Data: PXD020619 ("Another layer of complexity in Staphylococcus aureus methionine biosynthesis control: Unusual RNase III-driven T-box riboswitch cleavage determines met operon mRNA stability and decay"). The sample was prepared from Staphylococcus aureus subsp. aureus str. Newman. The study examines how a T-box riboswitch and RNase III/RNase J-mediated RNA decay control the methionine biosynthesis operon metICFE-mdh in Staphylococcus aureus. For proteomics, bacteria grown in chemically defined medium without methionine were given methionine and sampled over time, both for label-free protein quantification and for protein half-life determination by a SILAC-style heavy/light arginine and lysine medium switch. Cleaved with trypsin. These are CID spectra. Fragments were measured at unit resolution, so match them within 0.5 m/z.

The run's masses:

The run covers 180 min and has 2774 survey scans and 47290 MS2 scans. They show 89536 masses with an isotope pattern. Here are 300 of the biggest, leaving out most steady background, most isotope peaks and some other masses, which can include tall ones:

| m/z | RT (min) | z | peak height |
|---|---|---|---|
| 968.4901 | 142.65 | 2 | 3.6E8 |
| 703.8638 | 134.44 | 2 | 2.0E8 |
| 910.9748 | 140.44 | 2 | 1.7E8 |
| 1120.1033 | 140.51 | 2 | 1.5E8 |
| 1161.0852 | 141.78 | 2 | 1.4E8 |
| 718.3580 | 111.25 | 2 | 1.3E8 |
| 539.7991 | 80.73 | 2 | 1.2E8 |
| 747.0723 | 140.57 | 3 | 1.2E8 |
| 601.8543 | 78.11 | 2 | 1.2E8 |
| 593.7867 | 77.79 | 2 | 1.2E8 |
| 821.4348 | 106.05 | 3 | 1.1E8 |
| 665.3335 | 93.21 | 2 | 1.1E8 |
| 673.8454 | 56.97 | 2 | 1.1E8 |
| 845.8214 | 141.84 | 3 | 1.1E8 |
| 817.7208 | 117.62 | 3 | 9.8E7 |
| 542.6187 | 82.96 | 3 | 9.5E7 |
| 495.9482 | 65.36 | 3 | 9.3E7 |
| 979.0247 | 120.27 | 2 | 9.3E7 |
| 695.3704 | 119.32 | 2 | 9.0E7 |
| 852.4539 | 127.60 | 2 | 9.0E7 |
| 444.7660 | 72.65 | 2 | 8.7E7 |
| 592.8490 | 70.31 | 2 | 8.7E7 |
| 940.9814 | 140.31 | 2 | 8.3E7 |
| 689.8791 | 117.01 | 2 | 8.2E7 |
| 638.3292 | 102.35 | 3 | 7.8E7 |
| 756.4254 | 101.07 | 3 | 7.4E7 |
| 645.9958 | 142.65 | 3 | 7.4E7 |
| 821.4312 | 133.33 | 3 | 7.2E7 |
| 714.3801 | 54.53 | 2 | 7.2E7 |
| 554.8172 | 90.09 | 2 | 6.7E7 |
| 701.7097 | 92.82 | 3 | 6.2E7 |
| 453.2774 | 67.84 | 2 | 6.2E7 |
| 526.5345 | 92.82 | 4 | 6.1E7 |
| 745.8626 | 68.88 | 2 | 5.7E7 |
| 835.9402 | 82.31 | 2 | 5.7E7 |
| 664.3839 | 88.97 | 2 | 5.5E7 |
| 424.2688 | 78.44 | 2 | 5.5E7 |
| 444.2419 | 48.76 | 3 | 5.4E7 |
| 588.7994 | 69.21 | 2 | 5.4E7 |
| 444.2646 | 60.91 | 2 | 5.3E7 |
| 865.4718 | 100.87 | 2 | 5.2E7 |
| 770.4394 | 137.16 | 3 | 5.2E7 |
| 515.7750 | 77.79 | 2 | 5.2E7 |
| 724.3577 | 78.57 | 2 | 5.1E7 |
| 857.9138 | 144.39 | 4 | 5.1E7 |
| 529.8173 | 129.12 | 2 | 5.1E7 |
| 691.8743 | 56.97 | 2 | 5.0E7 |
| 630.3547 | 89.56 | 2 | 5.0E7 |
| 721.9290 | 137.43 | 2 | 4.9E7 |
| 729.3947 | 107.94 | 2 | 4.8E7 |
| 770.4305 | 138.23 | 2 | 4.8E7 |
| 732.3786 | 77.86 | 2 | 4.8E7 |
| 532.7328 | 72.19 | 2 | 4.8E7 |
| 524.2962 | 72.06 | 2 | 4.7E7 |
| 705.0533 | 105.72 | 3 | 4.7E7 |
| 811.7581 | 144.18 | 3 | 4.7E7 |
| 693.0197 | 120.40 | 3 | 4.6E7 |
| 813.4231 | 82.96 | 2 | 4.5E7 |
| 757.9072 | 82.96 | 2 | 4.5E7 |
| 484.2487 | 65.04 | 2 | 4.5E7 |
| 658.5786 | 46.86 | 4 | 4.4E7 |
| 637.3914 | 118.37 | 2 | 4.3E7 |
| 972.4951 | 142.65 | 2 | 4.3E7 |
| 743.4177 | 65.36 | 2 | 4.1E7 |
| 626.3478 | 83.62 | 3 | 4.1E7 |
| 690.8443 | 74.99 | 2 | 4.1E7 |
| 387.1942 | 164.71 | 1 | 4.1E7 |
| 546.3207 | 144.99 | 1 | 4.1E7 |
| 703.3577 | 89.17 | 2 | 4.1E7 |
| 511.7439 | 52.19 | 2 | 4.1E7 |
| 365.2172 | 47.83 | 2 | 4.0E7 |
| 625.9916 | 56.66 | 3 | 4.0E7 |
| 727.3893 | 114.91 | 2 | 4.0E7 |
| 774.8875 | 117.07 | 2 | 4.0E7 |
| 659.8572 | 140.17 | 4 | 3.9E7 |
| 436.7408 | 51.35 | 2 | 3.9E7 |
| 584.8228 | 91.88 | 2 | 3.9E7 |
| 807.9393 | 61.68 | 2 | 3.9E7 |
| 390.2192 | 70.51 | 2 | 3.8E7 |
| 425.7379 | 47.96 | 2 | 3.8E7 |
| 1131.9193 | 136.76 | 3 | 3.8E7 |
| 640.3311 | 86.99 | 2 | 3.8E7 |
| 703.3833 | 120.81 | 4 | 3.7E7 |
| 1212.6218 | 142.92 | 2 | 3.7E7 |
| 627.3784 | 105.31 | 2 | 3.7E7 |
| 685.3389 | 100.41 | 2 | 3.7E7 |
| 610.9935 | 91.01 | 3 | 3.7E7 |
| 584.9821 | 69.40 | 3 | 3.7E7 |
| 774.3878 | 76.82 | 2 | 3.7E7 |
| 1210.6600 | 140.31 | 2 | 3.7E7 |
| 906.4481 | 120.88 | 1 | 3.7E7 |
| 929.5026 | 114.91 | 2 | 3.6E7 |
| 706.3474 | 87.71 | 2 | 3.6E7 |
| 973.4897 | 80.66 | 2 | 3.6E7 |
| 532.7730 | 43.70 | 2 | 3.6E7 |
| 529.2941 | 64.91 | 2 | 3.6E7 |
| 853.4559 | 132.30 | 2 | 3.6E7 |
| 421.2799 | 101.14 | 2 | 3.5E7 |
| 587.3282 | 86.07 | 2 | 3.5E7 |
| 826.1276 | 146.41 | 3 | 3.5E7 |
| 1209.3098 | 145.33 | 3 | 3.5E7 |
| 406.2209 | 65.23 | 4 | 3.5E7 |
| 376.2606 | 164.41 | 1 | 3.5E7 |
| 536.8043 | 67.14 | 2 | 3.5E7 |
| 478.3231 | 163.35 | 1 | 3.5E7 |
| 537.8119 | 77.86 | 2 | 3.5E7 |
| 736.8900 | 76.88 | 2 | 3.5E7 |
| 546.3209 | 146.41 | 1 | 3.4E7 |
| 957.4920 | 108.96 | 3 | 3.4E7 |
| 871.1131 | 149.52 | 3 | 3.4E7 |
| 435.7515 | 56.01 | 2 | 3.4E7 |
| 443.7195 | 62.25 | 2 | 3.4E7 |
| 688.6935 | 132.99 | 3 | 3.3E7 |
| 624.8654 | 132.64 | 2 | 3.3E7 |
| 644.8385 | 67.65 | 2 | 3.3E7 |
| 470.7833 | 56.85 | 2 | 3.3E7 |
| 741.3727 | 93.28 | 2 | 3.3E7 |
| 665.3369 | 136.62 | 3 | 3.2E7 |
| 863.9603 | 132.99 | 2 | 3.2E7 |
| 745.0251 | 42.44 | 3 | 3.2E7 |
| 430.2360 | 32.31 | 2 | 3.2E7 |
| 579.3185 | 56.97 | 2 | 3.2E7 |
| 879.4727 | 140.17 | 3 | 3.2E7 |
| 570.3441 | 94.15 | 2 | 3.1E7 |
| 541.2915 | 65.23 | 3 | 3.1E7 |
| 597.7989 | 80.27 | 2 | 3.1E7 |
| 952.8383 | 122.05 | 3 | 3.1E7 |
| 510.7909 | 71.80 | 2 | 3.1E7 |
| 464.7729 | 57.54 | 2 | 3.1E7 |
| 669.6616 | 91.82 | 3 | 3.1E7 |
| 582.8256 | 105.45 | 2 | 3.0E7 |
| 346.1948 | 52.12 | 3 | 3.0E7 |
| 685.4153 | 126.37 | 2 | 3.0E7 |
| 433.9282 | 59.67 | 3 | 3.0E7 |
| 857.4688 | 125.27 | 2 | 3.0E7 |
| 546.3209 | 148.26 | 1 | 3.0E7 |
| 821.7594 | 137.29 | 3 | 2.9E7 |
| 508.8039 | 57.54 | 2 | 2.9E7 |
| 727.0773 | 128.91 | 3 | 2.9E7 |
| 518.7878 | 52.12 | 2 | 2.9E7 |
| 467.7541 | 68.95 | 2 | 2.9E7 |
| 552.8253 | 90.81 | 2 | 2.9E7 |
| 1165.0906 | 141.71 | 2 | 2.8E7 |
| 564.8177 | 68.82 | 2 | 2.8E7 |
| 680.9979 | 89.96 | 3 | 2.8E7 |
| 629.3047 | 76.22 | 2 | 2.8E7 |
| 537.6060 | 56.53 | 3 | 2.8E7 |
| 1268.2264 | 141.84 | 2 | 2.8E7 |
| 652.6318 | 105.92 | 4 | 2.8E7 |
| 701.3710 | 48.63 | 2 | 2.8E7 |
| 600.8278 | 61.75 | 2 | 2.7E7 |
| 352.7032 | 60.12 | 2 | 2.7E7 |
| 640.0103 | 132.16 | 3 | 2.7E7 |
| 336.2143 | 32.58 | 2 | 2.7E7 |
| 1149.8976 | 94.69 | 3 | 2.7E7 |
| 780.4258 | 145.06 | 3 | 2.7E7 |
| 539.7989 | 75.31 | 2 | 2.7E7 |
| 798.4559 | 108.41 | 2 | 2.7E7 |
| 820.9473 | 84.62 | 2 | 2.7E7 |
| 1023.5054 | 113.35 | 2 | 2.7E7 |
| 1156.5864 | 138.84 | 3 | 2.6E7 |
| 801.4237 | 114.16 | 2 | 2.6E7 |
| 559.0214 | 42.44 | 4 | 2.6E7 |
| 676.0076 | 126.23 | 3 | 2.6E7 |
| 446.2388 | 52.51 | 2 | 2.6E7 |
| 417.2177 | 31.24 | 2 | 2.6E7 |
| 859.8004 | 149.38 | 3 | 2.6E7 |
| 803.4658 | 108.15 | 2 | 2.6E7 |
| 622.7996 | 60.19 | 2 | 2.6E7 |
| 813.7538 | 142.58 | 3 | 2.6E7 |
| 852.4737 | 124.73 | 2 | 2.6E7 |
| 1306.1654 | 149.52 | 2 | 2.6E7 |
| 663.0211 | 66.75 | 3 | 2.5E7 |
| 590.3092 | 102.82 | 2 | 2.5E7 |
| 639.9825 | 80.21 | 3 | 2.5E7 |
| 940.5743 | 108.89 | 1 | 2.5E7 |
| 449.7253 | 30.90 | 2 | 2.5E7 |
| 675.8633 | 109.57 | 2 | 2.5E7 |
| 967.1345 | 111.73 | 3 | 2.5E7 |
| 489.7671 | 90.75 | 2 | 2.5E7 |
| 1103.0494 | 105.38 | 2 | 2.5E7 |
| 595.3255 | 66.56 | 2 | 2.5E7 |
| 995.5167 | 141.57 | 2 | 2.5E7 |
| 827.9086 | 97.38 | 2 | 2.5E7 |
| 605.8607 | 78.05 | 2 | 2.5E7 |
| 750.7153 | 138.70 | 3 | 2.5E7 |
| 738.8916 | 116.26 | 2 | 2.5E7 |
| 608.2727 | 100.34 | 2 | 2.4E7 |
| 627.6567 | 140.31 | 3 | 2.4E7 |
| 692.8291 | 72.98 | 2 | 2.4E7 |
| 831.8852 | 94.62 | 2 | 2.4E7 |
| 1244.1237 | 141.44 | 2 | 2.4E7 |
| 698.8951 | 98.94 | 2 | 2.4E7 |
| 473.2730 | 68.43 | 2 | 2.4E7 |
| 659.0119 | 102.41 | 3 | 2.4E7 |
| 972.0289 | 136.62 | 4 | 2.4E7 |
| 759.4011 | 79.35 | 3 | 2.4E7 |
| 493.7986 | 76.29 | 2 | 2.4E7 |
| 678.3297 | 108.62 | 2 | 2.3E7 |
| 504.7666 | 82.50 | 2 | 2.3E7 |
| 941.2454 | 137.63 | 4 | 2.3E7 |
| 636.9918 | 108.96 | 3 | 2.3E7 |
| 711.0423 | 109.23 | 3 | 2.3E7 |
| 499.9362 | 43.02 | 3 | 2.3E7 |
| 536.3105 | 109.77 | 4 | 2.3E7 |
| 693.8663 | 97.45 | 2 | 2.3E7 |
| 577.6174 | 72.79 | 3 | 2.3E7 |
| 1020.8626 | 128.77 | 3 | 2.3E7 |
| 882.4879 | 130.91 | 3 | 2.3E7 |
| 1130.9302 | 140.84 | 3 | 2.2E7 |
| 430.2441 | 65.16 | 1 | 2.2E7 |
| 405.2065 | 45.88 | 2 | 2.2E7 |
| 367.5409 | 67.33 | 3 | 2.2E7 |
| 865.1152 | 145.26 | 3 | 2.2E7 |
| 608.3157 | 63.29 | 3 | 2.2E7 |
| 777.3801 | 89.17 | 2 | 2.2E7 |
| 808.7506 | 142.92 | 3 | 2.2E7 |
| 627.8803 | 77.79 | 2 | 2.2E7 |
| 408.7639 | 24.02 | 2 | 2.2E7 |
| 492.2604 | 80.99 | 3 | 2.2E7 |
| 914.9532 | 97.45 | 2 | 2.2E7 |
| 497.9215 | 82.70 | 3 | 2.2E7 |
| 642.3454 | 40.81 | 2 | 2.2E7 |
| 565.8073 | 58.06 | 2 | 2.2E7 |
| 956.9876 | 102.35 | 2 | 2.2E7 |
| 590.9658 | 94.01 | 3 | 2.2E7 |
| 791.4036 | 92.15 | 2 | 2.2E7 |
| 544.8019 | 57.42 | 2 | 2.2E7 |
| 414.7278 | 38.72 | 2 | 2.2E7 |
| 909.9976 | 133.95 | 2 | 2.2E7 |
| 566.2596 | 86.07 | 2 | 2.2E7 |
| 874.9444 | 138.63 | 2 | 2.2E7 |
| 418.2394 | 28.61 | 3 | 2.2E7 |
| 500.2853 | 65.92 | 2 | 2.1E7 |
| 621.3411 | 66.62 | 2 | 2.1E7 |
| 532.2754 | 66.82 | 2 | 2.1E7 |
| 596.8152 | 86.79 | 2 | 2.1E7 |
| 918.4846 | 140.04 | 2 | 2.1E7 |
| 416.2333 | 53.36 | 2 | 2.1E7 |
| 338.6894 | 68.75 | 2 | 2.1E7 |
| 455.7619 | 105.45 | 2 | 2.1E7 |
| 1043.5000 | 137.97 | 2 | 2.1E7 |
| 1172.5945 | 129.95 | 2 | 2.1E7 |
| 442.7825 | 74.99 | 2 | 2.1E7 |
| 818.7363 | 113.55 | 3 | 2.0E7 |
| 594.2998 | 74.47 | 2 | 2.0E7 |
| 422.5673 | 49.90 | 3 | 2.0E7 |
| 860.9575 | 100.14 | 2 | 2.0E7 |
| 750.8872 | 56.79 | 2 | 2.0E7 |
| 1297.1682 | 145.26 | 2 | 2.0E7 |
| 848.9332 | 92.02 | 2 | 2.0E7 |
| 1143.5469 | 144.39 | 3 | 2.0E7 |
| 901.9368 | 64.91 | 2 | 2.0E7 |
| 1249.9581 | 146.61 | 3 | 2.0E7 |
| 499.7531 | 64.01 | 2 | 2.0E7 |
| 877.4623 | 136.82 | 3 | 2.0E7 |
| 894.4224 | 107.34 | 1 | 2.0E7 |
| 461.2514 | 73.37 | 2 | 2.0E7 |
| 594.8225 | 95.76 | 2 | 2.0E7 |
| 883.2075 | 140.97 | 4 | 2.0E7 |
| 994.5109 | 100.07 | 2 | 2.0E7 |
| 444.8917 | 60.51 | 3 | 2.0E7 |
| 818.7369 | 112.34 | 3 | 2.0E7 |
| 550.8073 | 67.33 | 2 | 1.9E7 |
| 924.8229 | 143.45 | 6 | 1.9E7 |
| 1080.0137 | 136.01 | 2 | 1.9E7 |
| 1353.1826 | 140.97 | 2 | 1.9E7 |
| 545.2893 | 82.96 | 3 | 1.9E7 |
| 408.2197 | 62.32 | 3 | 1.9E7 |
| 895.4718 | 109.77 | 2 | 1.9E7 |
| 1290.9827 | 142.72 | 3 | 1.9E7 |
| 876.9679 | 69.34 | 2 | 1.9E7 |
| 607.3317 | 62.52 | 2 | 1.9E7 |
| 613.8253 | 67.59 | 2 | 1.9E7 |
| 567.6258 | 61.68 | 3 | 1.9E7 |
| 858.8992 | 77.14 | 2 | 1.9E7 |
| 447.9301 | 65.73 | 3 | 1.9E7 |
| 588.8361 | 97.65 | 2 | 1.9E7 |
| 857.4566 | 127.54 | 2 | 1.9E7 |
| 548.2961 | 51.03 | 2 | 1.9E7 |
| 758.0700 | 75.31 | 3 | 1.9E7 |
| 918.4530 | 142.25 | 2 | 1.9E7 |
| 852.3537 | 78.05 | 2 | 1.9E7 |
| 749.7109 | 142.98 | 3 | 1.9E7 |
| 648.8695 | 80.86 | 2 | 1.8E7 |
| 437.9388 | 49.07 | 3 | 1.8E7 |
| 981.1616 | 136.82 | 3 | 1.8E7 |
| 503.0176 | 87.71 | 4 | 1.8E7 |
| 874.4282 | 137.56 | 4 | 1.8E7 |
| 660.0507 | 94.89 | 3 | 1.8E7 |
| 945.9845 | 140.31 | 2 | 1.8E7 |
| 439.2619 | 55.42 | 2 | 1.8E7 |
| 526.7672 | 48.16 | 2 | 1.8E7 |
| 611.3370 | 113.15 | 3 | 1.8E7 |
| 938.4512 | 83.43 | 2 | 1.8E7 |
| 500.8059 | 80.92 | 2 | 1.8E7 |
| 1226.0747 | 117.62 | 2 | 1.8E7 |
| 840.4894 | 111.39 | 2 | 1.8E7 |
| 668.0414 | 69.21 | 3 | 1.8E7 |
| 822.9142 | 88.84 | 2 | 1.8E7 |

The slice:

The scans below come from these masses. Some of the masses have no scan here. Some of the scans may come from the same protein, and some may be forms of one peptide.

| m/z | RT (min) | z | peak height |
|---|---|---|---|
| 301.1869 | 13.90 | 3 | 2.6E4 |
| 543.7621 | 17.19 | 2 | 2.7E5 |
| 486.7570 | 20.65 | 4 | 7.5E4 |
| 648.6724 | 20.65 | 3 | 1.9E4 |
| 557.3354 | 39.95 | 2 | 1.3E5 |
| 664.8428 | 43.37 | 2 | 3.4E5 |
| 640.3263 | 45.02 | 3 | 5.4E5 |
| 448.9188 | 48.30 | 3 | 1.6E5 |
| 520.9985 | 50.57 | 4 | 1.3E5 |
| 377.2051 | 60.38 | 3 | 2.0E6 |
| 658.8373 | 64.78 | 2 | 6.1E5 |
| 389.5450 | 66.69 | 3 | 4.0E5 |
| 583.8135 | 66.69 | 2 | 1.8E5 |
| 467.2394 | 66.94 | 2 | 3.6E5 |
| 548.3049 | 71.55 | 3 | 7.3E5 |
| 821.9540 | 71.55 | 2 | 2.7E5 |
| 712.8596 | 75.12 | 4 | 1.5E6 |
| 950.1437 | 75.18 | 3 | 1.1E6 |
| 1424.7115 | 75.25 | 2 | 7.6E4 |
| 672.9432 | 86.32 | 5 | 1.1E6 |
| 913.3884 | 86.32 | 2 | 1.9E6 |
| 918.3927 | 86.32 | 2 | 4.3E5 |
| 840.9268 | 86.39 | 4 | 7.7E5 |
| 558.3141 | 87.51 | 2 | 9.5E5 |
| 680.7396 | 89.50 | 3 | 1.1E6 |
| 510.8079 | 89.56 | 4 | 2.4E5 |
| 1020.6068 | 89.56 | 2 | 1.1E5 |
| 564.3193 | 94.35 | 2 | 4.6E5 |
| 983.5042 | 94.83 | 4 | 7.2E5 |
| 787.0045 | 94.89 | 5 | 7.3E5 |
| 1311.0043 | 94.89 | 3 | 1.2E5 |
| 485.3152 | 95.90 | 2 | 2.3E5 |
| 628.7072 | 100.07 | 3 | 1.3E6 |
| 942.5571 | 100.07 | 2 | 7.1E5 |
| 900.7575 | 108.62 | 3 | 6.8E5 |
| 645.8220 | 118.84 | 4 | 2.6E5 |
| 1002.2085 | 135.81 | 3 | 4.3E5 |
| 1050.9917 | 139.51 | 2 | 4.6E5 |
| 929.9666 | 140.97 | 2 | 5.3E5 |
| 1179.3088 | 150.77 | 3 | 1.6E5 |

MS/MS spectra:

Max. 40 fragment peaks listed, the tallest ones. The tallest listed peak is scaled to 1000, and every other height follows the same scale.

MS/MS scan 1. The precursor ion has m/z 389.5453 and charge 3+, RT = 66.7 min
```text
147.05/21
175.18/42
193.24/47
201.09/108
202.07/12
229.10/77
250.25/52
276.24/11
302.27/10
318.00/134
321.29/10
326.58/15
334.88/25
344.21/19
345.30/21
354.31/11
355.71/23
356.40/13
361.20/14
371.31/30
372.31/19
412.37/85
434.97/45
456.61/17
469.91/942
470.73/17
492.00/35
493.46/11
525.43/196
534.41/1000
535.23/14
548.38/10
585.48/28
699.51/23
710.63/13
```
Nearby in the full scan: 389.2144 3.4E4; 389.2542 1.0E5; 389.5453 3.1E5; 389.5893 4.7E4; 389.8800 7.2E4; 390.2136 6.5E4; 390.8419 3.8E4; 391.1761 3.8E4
Matched peaks:
y8^2	534.41
y7^2	469.91
y8-18^2	525.43
a2	201.09
y6^2	412.37
y5^2	355.71
y1	147.05
Top hit: VEDLYRPFK
Estimated probability: 99%
Other possibilities: n/a
Source protein: S1 RNA binding domain protein (NWMN_1969, A0A0H3KHW5)

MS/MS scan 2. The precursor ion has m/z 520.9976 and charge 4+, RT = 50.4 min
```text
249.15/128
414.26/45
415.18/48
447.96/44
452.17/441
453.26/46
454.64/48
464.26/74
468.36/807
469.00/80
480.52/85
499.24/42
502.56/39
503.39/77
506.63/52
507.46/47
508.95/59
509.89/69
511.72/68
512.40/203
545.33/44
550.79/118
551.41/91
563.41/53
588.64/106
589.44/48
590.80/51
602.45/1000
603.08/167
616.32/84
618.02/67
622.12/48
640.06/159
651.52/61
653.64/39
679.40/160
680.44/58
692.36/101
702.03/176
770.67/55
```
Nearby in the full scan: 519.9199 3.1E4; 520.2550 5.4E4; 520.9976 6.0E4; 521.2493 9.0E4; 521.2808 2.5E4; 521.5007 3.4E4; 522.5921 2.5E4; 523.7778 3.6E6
Matched peaks:
y15^3	602.45
y12^3	468.36
y12^2	702.03
b5	679.40
a2	249.15
y10^2 or b14^3	588.64
y6	692.36
b8^2	509.89
b5 iso1	680.44
y5	563.41
b3	414.26
Top hit: YLHQHPELSFHEDETAK
Estimated probability: 99%
Other possibilities: n/a
Source protein: Peptidase M20 dimerisation domain-containing protein (NWMN_0047, A0A0H3K5J0)

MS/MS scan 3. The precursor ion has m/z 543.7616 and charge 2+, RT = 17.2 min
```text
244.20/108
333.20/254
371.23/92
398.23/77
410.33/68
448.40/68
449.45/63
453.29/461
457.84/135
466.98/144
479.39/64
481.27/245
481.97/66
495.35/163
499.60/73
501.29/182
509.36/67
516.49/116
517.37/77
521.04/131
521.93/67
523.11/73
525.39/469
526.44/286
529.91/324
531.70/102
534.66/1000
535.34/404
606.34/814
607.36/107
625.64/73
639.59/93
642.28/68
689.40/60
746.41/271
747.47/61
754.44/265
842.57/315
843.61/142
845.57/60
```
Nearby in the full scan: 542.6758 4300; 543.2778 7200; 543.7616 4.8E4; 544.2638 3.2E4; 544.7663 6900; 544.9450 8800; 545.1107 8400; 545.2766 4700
Matched peaks: no assignments
Top hit: unassigned

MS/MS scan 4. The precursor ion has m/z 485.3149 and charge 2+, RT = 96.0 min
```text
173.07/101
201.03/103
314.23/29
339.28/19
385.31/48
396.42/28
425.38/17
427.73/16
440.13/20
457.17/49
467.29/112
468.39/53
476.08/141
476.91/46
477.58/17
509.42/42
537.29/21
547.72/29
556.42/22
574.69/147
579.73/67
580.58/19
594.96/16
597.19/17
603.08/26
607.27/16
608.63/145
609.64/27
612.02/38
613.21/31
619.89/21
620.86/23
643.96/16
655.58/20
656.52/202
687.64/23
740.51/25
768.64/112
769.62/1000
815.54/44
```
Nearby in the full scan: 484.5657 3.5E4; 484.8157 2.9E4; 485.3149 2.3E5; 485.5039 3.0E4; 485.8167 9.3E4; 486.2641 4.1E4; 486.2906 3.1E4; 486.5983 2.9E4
Matched peaks:
y6	769.62
y5	656.52
b2	201.03
a2	173.07
y6^2	385.31
b7	815.54
y4	509.42
b3	314.23
y3	396.42
b6	687.64
b5-18	556.42
Top hit: TVLFLIQK[Label:13C(6)15N(2)]
Estimated probability: 99%
Other possibilities: n/a
Source protein: bis(5'-nucleosyl)-tetraphosphatase (symmetrical) (NWMN_1495, A0A0H3KGS5)

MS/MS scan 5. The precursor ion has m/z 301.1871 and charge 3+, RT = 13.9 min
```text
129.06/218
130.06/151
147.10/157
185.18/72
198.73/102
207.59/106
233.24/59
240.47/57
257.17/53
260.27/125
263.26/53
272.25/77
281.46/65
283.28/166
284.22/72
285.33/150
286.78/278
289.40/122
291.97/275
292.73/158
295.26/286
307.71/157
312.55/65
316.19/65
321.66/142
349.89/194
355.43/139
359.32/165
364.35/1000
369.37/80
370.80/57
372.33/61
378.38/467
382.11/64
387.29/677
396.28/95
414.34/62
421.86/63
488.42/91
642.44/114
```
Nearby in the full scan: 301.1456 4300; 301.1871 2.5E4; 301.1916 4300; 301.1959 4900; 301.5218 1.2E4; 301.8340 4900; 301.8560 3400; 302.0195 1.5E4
Matched peaks:
y6-18^2	364.35
b6^2	378.38
precursor-18^3	295.26
y3	359.32
y1	147.10
b2	285.33
b5^2	321.66
y2	260.27
b5	642.44
b3-18	396.28
y4	488.42
b6-18^2	369.37
b4^2	272.25
b3	414.34
b4-18^2	263.26
Top hit: RKEEVIK
Estimated probability: 99%
Other possibilities: n/a
Source protein: S1 RNA binding domain protein (NWMN_1969, A0A0H3KHW5)

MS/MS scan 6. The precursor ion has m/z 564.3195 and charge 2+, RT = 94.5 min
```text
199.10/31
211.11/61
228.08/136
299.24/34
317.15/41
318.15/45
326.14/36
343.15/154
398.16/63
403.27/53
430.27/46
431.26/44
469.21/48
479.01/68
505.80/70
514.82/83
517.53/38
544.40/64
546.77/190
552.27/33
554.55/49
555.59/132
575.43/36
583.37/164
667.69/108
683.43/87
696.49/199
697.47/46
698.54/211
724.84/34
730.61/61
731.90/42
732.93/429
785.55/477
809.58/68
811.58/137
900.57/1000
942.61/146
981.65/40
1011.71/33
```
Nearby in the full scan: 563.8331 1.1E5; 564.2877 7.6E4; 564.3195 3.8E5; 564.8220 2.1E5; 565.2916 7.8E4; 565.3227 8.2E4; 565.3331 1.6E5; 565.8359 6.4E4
Matched peaks:
y8	900.57
y7	785.55
b3	343.15
b2	228.08
precursor-18^2	555.59
y9^2	514.82
b2-17	211.11
b9	981.65
b3-17	326.14
y5	575.43
y9-17	1011.71
Top hit: VQDPLSELVK
Estimated probability: 99%
Other possibilities: n/a
Source protein: S1 RNA binding domain protein (NWMN_1969, A0A0H3KHW5)

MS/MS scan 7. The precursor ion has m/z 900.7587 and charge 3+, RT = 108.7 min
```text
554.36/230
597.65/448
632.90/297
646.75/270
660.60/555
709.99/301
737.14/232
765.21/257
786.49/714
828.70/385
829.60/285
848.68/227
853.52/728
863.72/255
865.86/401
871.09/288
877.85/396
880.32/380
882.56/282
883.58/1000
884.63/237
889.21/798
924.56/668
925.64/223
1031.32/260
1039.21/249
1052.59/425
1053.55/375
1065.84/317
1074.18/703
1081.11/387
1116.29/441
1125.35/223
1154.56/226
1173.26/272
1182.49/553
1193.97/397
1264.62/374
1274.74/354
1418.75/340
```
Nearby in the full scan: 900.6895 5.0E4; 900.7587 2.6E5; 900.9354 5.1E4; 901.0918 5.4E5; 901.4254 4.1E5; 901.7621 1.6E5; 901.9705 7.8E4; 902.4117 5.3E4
Matched peaks:
b16^2	889.21
y7	853.52
b20^2	1074.18
y8 or b17^2	924.56
b11^2	660.60
b22^2	1182.49
b12	1418.75
b12^2	709.99
y12-18^2	632.90
b22-18^2	1173.26
b14-18^2	765.21
y4	554.36
y10	1154.56
Top hit: TIDELKDNGFWVAGTEANNATDYR
Estimated probability: 90%
Other possibilities: n/a
Source protein: Putative TrmH family tRNA/rRNA methyltransferase (NWMN_0494, Q9AGT0) (or a close relative)

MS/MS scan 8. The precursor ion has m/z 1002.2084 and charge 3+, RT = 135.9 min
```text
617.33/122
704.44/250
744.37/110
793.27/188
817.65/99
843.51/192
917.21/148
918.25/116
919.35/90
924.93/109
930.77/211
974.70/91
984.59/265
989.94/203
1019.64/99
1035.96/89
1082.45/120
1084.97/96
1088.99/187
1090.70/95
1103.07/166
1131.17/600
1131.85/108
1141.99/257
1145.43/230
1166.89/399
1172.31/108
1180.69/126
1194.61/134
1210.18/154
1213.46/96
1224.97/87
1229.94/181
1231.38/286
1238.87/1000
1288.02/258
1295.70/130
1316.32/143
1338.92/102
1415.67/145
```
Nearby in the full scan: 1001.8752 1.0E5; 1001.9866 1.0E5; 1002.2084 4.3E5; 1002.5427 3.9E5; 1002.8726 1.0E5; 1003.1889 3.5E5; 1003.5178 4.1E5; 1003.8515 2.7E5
Matched peaks:
y7	704.44
b28^2	1415.67
b23^2	1194.61
y6	617.33
b14^2	744.37
y10	1019.64
y8	817.65
y11	1090.70
Top hit: KLQTLVDVGLGYVTLGQQATTLSGGEAQR at M+1
Estimated probability: 80%
Other possibilities: n/a
Source protein: UvrABC system protein A (uvrA, A0A0H3K7M0), if the peptide is right

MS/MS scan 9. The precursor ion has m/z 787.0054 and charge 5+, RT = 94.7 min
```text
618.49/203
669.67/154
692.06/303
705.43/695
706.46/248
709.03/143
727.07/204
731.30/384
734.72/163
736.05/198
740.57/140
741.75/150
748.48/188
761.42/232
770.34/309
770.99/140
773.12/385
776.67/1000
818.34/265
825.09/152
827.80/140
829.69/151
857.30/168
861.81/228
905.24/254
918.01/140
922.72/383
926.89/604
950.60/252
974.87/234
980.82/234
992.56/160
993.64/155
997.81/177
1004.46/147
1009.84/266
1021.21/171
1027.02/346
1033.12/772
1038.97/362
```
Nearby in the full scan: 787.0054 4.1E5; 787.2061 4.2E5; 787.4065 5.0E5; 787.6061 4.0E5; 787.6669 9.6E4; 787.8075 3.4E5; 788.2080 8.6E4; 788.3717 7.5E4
Matched peaks:
y6	705.43
y7	818.34
y6 iso1	706.46
y5	618.49
y9	992.56
Top hit: EVFIHLTDKSETIRPELSNASDKVASASSLSQDEVK
Estimated probability: 90%
Other possibilities: n/a
Source protein: HTH-type transcriptional regulator MgrA (mgrA, P0C1S0)

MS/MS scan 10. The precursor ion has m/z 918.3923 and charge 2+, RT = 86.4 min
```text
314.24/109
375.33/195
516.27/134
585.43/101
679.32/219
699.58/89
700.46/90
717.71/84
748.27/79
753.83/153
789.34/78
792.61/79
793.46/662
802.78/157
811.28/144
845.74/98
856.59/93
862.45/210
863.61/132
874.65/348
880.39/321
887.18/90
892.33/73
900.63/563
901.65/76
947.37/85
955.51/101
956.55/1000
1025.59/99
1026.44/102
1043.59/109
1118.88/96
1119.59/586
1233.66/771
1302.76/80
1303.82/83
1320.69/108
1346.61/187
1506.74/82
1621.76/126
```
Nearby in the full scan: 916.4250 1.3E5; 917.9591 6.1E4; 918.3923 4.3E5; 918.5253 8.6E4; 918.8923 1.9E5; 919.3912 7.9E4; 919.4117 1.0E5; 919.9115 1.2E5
Matched peaks:
y7	956.55
y9	1233.66
y6	793.46
y8	1119.59
b7	880.39
y5	679.32
b7-18	862.45
y10	1346.61
y11^2	753.83
y4	516.27
b7-18 iso1	863.61
y12	1621.76
y2	314.24
b8	1043.59
b10	1320.69
b8-17	1026.44
b5-18	585.43
b8-18	1025.59
b6-17	700.46
y11	1506.74
b10-18	1302.76
Top hit: TIDC[Carbamidomethyl]LNYYNYSDER[Label:13C(6)15N(4)]
Estimated probability: 99%
Other possibilities: n/a
Source protein: bis(5'-nucleosyl)-tetraphosphatase (symmetrical) (NWMN_1495, A0A0H3KGS5)

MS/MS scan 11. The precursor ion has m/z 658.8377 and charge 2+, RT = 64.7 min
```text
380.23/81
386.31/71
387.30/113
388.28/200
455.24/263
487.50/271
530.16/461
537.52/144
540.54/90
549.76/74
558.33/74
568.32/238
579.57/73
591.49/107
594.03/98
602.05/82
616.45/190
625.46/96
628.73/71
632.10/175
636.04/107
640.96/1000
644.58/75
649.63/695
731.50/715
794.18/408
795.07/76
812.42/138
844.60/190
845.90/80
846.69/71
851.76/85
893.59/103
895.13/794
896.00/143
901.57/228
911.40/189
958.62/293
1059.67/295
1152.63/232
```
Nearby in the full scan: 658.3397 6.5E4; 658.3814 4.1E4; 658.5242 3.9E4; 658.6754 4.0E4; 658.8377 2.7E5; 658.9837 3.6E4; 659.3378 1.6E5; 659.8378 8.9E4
Matched peaks:
y6	731.50
precursor-18^2	649.63
y10^2	530.16
y10	1059.67
y9	958.62
y4	487.50
b5-18	455.24
b6-18	568.32
b11-18	1152.63
y8	901.57
y3 or a4	388.28
y5	616.45
y7	844.60
b9-18	911.40
b8-18	812.42
a6	558.33
Top hit: EQTGGLDEVQIK
Estimated probability: 99%
Other possibilities: n/a
Source protein: S1 RNA binding domain protein (NWMN_1969, A0A0H3KHW5)

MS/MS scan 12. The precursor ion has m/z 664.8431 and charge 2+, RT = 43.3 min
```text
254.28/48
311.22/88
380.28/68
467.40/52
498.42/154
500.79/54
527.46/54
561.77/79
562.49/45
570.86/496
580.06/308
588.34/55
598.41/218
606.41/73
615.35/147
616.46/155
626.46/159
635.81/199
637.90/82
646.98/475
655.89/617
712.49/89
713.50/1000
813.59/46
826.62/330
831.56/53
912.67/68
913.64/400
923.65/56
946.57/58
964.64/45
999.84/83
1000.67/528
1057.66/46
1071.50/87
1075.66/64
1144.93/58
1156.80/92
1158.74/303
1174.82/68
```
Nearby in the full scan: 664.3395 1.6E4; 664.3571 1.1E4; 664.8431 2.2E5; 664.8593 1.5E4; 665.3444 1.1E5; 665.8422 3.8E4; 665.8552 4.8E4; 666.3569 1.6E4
Matched peaks:
y6	713.50
precursor-18^2	655.89
y9	1000.67
y8	913.64
y7	826.62
y11^2	580.06
y11	1158.74
b7-18	598.41
y5	626.46
b7	616.46
y4	498.42
y12^2	615.35
b12-18	1156.80
b4-18	311.22
y10	1071.50
y12-18^2	606.41
b12	1174.82
b11	1075.66
b10	946.57
y10-18^2	527.46
b9	831.56
y2	254.28
b11-18	1057.66
b9-18	813.59
Top hit: VASASSLSQDEVK[Label:13C(6)15N(2)]
Estimated probability: 99%
Other possibilities: n/a
Source protein: HTH-type transcriptional regulator MgrA (mgrA, P0C1S0)

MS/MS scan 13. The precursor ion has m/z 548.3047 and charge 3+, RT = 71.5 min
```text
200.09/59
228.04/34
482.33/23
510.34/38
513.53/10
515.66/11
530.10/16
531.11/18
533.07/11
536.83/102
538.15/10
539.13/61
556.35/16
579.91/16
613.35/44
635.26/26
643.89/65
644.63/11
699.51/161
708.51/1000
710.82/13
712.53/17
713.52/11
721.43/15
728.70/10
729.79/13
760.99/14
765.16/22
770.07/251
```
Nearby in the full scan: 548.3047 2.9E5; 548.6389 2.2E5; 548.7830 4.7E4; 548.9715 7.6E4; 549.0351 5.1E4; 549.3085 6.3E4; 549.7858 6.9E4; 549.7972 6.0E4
Matched peaks:
y12^2	708.51
y12-18^2	699.51
y11^2	643.89
a2	200.09
b5	613.35
y13^3	510.34
b2	228.04
y13^2	765.16
Top hit: NIEQQGLLTEELKK
Estimated probability: 90%
Other possibilities: n/a
Source protein: S1 RNA binding domain protein (NWMN_1969, A0A0H3KHW5)

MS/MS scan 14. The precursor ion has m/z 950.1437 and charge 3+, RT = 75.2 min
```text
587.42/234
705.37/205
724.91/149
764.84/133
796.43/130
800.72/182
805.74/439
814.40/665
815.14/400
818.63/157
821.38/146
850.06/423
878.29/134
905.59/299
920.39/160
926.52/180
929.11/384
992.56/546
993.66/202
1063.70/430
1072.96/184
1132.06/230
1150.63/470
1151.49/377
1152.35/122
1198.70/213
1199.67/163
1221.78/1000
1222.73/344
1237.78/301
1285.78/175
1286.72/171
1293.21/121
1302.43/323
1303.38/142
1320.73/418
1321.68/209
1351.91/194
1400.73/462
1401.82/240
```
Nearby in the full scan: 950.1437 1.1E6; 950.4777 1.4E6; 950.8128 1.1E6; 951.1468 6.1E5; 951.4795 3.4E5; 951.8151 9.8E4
Compared with scan 9, this peptide measures about 1082.58 Da lighter. Shared peaks include that scan's y6, y7 and y9.
Matched peaks:
y12	1221.78
b15^2	814.40
y9	992.56
y11	1150.63
b13	1400.73
y10	1063.70
b16^2	850.06
y13	1320.73
b18^2	929.11
y11 iso1	1151.49
y12 iso1	1222.73
b25^2	1302.43
b24^2	1237.78
y8	905.59
b13 iso1	1401.82
b5	587.42
b11	1198.70
y13 iso1	1321.68
y6	705.37
y9 iso1	993.66
b26^2	1351.91
b21^2	1072.96
b8	926.52
b12	1285.78
b12 iso1	1286.72
b11 iso1	1199.67
y7	818.63
y14^2	724.91
y25^3	878.29
b14^2	764.84
b7-17	796.43
b25-18^2	1293.21
Top hit: SETIRPELSNASDKVASASSLSQDEVK
Estimated probability: 99%
Other possibilities: n/a
Source protein: HTH-type transcriptional regulator MgrA (mgrA, P0C1S0)

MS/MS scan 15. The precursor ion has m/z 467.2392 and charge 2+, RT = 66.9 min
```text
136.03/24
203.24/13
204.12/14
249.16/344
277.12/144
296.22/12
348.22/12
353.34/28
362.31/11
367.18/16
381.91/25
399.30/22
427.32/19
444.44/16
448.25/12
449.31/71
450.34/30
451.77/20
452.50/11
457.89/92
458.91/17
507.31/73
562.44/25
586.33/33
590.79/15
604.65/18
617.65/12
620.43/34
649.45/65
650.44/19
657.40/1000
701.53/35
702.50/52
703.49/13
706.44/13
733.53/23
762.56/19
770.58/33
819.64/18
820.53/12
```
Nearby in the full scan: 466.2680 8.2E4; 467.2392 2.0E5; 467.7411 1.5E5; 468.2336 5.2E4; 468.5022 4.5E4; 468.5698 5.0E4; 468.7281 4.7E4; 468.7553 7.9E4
Matched peaks:
y5	657.40
a2	249.16
b2	277.12
precursor-18^2	457.89
a4	449.31
y6	770.58
y4	586.33
Top hit: YIAEFYK
Estimated probability: 80%
Other possibilities: n/a
Source protein: Peptidase M20 dimerisation domain-containing protein (NWMN_0047, A0A0H3K5J0), if the peptide is right

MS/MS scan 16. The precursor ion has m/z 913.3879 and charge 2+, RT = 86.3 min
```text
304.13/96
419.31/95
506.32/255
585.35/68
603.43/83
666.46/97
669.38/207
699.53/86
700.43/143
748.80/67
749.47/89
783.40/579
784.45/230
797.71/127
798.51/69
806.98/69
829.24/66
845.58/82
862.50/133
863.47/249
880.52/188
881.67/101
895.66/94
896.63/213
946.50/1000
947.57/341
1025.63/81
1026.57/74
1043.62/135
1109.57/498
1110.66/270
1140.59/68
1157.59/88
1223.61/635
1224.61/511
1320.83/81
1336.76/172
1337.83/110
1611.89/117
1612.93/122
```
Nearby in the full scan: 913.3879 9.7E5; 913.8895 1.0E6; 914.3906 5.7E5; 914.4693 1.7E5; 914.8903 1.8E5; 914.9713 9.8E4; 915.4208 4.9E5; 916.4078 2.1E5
Relative to scan 10, the neutral mass is about 10.01 Da lighter. The peaks in common include scan 10's b7 and b8. Moved by the same mass: that scan's y2 to 304.13, y4 to 506.32, y5 to 669.38, y6 to 783.40, y7 to 946.50.
Matched peaks:
y7	946.50
y9	1223.61
y6	783.40
y9 iso1	1224.61
y8	1109.57
y7 iso1	947.57
y8 iso1	1110.66
y4	506.32
b7-17	863.47
y6 iso1	784.45
y5	669.38
b7	880.52
y10	1336.76
b6-17	700.43
b8	1043.62
b7-18	862.50
y12 iso1	1612.93
y12	1611.89
y10 iso1	1337.83
b7 iso1	881.67
y2	304.13
y3	419.31
b9	1157.59
b6-18	699.53
b5	603.43
b8-18	1025.63
b9-17	1140.59
b5-18	585.35
y11^2	748.80
Top hit: TIDC[Carbamidomethyl]LNYYNYSDER
Estimated probability: 99%
Other possibilities: n/a
Source protein: bis(5'-nucleosyl)-tetraphosphatase (symmetrical) (NWMN_1495, A0A0H3KGS5)

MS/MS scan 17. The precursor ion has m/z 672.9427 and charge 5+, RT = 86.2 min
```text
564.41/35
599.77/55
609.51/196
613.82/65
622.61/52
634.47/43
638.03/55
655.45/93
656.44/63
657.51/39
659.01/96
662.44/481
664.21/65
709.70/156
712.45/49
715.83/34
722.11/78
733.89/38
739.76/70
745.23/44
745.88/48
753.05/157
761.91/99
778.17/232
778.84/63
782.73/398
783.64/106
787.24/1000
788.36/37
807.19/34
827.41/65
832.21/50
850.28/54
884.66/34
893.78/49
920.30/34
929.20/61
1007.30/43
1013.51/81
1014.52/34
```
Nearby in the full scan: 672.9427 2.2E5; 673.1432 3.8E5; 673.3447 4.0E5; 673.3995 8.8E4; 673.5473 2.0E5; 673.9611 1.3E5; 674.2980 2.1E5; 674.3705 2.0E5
Matched peaks:
b23^3	787.24
y10^2	609.51
y13^2	753.05
b9	1013.51
b9 iso1	1014.52
Top hit: SETIRPELSNASDKVASASSLSQDEVKELNR
Estimated probability: 90%
Other possibilities: n/a
Source protein: HTH-type transcriptional regulator MgrA (mgrA, P0C1S0)

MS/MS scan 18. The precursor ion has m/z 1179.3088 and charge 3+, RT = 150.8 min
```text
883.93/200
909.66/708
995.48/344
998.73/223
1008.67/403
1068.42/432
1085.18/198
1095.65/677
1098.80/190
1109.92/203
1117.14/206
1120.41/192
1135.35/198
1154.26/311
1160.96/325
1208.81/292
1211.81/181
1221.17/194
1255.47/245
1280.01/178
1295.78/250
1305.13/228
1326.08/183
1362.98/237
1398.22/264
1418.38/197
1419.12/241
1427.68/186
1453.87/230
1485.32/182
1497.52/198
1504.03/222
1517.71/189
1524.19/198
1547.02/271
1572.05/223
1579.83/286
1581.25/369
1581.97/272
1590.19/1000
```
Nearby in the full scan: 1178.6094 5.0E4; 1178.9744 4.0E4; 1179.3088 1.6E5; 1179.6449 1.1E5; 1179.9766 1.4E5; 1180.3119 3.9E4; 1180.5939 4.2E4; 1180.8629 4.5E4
Matched peaks:
y21^2	1160.96
y14-18	1579.83
b23^2	1255.47
b26^2	1419.12
Top hit: LNSLDMDELAIELQVGVPTLEDIIKSLKAPNR at M+1
Estimated probability: 50%
Other possibilities: n/a
Source protein: S1 RNA binding domain protein (NWMN_1969, A0A0H3KHW5), if the peptide is right

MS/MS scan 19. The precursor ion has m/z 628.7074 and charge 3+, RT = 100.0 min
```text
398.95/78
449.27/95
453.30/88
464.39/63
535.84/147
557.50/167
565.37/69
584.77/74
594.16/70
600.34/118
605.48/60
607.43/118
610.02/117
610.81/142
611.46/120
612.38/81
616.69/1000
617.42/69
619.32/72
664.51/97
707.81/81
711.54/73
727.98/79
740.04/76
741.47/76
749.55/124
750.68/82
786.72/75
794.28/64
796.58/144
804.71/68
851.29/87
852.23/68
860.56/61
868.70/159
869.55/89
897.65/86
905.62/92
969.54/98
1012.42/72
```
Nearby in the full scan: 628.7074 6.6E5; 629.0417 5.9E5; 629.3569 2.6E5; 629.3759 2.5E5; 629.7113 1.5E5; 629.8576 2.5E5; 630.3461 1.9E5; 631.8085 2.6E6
Matched peaks:
y5 or b5	557.50
b10^2	535.84
y8-18	796.58
b9	969.54
y13^2 or b13^2	664.51
y4-17	453.30
b14^2	707.81
b7	741.47
b17-18^2	860.56
Top hit: KVVTELALDTGTVSPLLK
Estimated probability: 90%
Other possibilities: n/a
Source protein: HTH-type transcriptional regulator MgrA (mgrA, P0C1S0)

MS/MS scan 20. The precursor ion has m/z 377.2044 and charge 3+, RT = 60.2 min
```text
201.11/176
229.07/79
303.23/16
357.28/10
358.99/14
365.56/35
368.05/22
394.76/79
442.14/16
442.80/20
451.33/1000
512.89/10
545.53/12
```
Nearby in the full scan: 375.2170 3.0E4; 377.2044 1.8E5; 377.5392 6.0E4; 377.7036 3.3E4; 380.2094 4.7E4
Matched peaks:
y8^2	451.33
a2	201.11
b2	229.07
b6^2	365.56
Top hit: DLITTWGSTK[Label:13C(6)15N(2)]
Estimated probability: 80%
Other possibilities: n/a
Source protein: Hypothetical mobile element-associated protein (ri08, A1JUE4), if the peptide is right

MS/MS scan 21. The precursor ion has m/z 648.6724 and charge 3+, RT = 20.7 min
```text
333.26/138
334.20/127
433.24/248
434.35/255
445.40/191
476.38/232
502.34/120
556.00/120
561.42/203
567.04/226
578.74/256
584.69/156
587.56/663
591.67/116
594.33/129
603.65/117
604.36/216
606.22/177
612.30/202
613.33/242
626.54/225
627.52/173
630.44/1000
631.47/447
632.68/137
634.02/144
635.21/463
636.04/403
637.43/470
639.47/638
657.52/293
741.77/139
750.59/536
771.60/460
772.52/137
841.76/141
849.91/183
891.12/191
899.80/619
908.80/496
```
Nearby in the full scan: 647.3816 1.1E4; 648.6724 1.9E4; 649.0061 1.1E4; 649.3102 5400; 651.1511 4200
Matched peaks:
b11^2	587.56
b17^2 or y8	899.80
b14^2	750.59
y17^2	908.80
y7	771.60
y6	657.52
y4	445.40
b16^2	849.91
y17^3	606.22
y7 iso1	772.52
y11^2 or b17-18^3	594.33
Top hit: KGNRPGFSNSKNPDQAVK
Estimated probability: 90%
Other possibilities: n/a
Source protein: D-aminoacyl-tRNA deacylase (dtd, A6QHH5)

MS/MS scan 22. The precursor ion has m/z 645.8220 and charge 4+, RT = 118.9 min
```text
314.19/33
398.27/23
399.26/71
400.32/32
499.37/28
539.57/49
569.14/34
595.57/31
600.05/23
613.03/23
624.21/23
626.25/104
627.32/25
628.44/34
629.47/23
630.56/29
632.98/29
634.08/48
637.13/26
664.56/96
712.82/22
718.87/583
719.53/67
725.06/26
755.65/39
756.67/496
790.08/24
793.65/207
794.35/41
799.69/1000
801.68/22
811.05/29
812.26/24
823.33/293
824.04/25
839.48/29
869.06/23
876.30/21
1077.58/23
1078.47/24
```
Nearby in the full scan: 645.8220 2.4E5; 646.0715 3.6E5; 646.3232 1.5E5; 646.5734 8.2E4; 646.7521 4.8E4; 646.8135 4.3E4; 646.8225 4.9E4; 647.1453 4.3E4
Matched peaks:
y21^3	799.69
y19^3	718.87
y20^3	756.67
y17^3	626.25
y18^3	664.56
y4	569.14
b3	314.19
y19^2	1077.58
Top hit: LAEIYDGDTSKVELAGVLHDFC[Carbamidomethyl]K
Estimated probability: 90%
Other possibilities: n/a
Source protein: bis(5'-nucleosyl)-tetraphosphatase (symmetrical) (NWMN_1495, A0A0H3KGS5)

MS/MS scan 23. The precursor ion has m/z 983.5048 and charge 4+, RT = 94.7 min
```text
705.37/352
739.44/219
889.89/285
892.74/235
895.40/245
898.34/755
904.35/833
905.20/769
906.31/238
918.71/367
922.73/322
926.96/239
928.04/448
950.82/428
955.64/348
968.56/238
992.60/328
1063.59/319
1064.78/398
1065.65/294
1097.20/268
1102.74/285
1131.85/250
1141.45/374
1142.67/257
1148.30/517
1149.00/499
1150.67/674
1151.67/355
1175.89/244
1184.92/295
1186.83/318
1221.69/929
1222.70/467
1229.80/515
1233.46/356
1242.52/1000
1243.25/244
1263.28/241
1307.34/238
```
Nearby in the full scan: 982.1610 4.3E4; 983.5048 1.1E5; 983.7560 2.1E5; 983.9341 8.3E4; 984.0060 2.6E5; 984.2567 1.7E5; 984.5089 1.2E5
Against scan 14, the neutral mass is about 1082.58 Da heavier. Recurring here: that scan's y6, y9, y10, y11 and y12.
Matched peaks:
b22^2	1242.52
y12	1221.69
y11	1150.67
b32^3 or y32^3	1148.30
y12 iso1	1222.70
b20^2	1141.45
y18^2	918.71
y11 iso1	1151.67
y6	705.37
b8	955.64
y9	992.60
y10	1063.59
b21^2	1184.92
y31^3	1102.74
y22^2	1131.85
b21-18^2	1175.89
b6	739.44
Top hit: EVFIHLTDKSETIRPELSNASDKVASASSLSQDEVK
Estimated probability: 90%
Other possibilities: n/a
Source protein: HTH-type transcriptional regulator MgrA (mgrA, P0C1S0)

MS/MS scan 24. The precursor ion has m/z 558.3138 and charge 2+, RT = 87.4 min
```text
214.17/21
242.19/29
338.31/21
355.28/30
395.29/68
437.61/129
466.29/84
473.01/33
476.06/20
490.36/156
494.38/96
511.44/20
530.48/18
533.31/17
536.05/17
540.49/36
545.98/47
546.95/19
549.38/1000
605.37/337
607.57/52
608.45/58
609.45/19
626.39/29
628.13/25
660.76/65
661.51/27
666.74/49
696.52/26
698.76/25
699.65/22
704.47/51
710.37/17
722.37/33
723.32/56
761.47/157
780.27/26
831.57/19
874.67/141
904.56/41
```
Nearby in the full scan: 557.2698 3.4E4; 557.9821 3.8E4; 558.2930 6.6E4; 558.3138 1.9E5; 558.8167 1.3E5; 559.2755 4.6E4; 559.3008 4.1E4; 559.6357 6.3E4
Matched peaks:
precursor-18^2	549.38
y5	605.37
y7	761.47
y4	490.36
y8	874.67
y8^2	437.61
b5-17 or y9^2	494.38
b4-17	395.29
b6-18	608.45
b7	723.32
y6	704.47
b3	355.28
b6	626.39
b2	242.19
b3-17	338.31
a2	214.17
b5	511.44
Top hit: QILGVDPAFR
Estimated probability: 99%
Other possibilities: n/a
Source protein: S1 RNA binding domain protein (NWMN_1969, A0A0H3KHW5)

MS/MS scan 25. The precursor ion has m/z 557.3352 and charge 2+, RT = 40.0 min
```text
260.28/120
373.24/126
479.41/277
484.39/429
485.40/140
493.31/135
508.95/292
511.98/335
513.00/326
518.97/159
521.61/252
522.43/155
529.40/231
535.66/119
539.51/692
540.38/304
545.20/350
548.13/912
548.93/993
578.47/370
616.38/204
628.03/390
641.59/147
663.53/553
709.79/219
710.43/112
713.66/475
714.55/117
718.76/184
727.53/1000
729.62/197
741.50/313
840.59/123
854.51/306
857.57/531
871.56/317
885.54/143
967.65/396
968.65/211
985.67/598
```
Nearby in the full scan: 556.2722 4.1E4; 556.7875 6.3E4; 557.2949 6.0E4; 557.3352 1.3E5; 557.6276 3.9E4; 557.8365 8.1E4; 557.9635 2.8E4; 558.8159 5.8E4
Matched peaks:
precursor-18^2	548.13
y8	985.67
y7	857.57
b8	967.65
b6	741.50
b7	854.51
y5	616.38
y6	729.62
y8^2	493.31
y3	373.24
y7-17	840.59
y2	260.28
Top hit: KQQINEILK
Estimated probability: 99%
Other possibilities: n/a
Source protein: Putative TrmH family tRNA/rRNA methyltransferase (NWMN_0494, Q9AGT0) (or a close relative)

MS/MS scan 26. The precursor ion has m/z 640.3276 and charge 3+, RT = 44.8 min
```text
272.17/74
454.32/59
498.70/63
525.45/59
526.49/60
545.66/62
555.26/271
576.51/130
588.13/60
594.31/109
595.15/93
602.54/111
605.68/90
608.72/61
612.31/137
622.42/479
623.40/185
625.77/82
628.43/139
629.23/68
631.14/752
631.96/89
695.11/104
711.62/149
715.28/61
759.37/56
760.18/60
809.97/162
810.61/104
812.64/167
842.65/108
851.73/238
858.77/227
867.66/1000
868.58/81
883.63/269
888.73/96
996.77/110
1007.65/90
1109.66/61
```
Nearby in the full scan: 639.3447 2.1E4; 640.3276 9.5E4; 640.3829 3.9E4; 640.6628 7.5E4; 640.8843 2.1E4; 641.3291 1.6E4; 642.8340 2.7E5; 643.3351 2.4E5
Matched peaks:
y16^2	867.66
b12^2	631.14
b16^2	851.73
y15^2	809.97
b16-18^2	842.65
y13^2	695.11
y8	888.73
b7	715.28
y5	588.13
y14^2	759.37
Top hit: GKDTEAIQTSNDALKEAK
Estimated probability: 99%
Other possibilities: n/a
Source protein: Probable CtpA-like serine protease (ctpA, A0A0H3K841)

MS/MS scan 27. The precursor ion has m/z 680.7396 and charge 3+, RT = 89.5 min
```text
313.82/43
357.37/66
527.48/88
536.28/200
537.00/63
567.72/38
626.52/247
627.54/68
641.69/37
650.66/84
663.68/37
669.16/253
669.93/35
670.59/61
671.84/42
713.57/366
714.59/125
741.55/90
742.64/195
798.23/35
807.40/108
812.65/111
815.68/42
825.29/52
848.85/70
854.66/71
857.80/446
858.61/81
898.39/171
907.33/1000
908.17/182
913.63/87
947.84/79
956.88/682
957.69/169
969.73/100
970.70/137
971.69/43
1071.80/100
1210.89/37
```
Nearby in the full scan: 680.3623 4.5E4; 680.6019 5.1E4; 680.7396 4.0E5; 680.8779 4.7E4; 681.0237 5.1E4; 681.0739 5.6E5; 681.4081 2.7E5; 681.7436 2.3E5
Matched peaks:
y17^2	907.33
y18^2	956.88
y16^2	857.80
y6	713.57
y5	626.52
y10^2 or b10^2	536.28
y14^2	742.64
y9	970.70
y6 iso1	714.59
y7	812.65
y15^2	807.40
b9	969.73
y10	1071.80
b7	741.55
y8	913.63
y12^2	650.66
y18-18^2	947.84
b8	854.66
y5 iso1	627.54
y6^2	357.37
b6	670.59
y5^2	313.82
y9 iso1	971.69
y12-18^2	641.69
y15-18^2	798.23
Top hit: KVVTELALDTGTVSPLLKR
Estimated probability: 99%
Other possibilities: n/a
Source protein: HTH-type transcriptional regulator MgrA (mgrA, P0C1S0)

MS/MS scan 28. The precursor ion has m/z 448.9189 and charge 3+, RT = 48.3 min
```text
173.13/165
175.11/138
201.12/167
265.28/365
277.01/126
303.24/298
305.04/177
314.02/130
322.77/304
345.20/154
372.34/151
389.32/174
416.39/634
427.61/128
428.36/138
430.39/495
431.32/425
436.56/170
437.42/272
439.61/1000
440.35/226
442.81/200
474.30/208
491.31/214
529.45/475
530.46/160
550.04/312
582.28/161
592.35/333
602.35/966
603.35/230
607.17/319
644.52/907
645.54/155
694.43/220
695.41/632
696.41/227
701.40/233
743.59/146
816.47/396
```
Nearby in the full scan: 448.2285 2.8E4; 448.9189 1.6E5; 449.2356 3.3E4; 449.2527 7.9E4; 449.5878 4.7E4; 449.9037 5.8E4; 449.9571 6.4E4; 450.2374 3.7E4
Matched peaks:
b4	602.35
y5	644.52
y3	416.39
y4	529.45
b6	816.47
y4^2	265.28
y5^2	322.77
y2	303.24
b5	701.40
b4 iso1	603.35
b3	474.30
y7^2	436.56
b2^2	173.13
y4 iso1	530.46
y5 iso1	645.54
b2	345.20
y6^2	372.34
y6	743.59
y1	175.11
Top hit: [Carbamidomethyl]-RMEQVDLIKR
Estimated probability: 70%
Other possibilities: n/a
Source protein: HTH-type transcriptional regulator MgrA (mgrA, P0C1S0), if the peptide is right

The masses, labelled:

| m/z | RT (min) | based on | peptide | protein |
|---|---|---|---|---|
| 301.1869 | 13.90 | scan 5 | RKEEVIK | S1 RNA binding domain protein (A0A0H3KHW5) |
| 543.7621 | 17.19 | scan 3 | unassigned | - |
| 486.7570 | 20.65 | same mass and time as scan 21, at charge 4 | KGNRPGFSNSKNPDQAVK | dtd |
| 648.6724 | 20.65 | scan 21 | KGNRPGFSNSKNPDQAVK | dtd |
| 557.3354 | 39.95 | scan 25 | KQQINEILK | NWMN_0494 (or a close relative) |
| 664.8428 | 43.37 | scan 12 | VASASSLSQDEVK[Label:13C(6)15N(2)] | mgrA |
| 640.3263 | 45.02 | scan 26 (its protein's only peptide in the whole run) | GKDTEAIQTSNDALKEAK | ctpA (rests on one peptide) |
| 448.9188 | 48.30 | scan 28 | [Carbamidomethyl]-RMEQVDLIKR (uncertain) | mgrA, if the peptide is right |
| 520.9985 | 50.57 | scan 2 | YLHQHPELSFHEDETAK | Peptidase M20 dimerisation domain-containing protein (A0A0H3K5J0) |
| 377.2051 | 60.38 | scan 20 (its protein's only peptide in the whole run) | DLITTWGSTK[Label:13C(6)15N(2)] (uncertain) | ri08, if the peptide is right (rests on one peptide) |
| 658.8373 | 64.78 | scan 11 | EQTGGLDEVQIK | S1 RNA binding domain protein (A0A0H3KHW5) |
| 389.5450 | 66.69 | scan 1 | VEDLYRPFK | S1 RNA binding domain protein (A0A0H3KHW5) |
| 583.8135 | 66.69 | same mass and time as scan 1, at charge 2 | VEDLYRPFK | S1 RNA binding domain protein (A0A0H3KHW5) |
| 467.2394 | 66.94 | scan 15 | YIAEFYK (uncertain) | Peptidase M20 dimerisation domain-containing protein (A0A0H3K5J0), if the peptide is right |
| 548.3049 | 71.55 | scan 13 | NIEQQGLLTEELKK | S1 RNA binding domain protein (A0A0H3KHW5) |
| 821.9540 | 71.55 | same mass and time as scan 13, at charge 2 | NIEQQGLLTEELKK | S1 RNA binding domain protein (A0A0H3KHW5) |
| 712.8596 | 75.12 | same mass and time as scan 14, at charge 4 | SETIRPELSNASDKVASASSLSQDEVK | mgrA |
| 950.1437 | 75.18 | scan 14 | SETIRPELSNASDKVASASSLSQDEVK | mgrA |
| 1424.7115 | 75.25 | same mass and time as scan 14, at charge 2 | SETIRPELSNASDKVASASSLSQDEVK | mgrA |
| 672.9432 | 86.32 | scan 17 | SETIRPELSNASDKVASASSLSQDEVKELNR | mgrA |
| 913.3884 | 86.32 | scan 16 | TIDC[Carbamidomethyl]LNYYNYSDER | bis(5'-nucleosyl)-tetraphosphatase (symmetrical) (A0A0H3KGS5) |
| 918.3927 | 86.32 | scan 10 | TIDC[Carbamidomethyl]LNYYNYSDER[Label:13C(6)15N(4)] | bis(5'-nucleosyl)-tetraphosphatase (symmetrical) (A0A0H3KGS5) |
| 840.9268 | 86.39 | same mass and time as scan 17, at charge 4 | SETIRPELSNASDKVASASSLSQDEVKELNR | mgrA |
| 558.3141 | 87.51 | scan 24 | QILGVDPAFR | S1 RNA binding domain protein (A0A0H3KHW5) |
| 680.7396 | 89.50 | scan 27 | KVVTELALDTGTVSPLLKR | mgrA |
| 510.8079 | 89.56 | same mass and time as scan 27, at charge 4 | KVVTELALDTGTVSPLLKR | mgrA |
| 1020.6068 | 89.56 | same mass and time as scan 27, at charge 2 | KVVTELALDTGTVSPLLKR | mgrA |
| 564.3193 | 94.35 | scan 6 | VQDPLSELVK | S1 RNA binding domain protein (A0A0H3KHW5) |
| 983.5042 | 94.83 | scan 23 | EVFIHLTDKSETIRPELSNASDKVASASSLSQDEVK | mgrA |
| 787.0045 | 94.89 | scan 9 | EVFIHLTDKSETIRPELSNASDKVASASSLSQDEVK | mgrA |
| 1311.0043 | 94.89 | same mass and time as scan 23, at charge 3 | EVFIHLTDKSETIRPELSNASDKVASASSLSQDEVK | mgrA |
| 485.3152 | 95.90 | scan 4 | TVLFLIQK[Label:13C(6)15N(2)] | bis(5'-nucleosyl)-tetraphosphatase (symmetrical) (A0A0H3KGS5) |
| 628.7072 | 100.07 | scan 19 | KVVTELALDTGTVSPLLK | mgrA |
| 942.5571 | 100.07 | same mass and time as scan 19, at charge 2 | KVVTELALDTGTVSPLLK | mgrA |
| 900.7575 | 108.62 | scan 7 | TIDELKDNGFWVAGTEANNATDYR | NWMN_0494 (or a close relative) |
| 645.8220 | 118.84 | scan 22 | LAEIYDGDTSKVELAGVLHDFC[Carbamidomethyl]K | bis(5'-nucleosyl)-tetraphosphatase (symmetrical) (A0A0H3KGS5) |
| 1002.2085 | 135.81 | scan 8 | KLQTLVDVGLGYVTLGQQATTLSGGEAQR at M+1 (uncertain) | uvrA, if the peptide is right |
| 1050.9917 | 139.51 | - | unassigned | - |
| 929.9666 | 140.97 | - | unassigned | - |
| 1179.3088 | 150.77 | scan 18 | LNSLDMDELAIELQVGVPTLEDIIKSLKAPNR at M+1 (only a guess) | S1 RNA binding domain protein (A0A0H3KHW5), if the peptide is right |

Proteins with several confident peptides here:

- Scans 1, 5, 6, 11, 13 and 24: 6 peptides of S1 RNA binding domain protein (NWMN_1969, A0A0H3KHW5). These scans cover residues 42-53, 68-88, 99-107, 316-325 and 439-448 of its 716 residues. Scan 18 may belong here too.
- Scans 4, 10, 16 and 22: 3 peptides of bis(5'-nucleosyl)-tetraphosphatase (symmetrical) (NWMN_1495, A0A0H3KGS5). These scans cover residues 32-54, 162-169 and 177-190 of its 194 residues.
- Scans 7 and 25: 2 peptides of Putative TrmH family tRNA/rRNA methyltransferase (NWMN_0494, Q9AGT0). These scans cover residues 33-41 and 160-183 of its 248 residues. Each could also come from a close relative.
- Scans 9, 12, 14, 17, 19, 23 and 27: 6 peptides of HTH-type transcriptional regulator MgrA (mgrA, P0C1S0). These scans cover residues 57-75 and 93-132 of its 147 residues. Scan 28 may belong here too.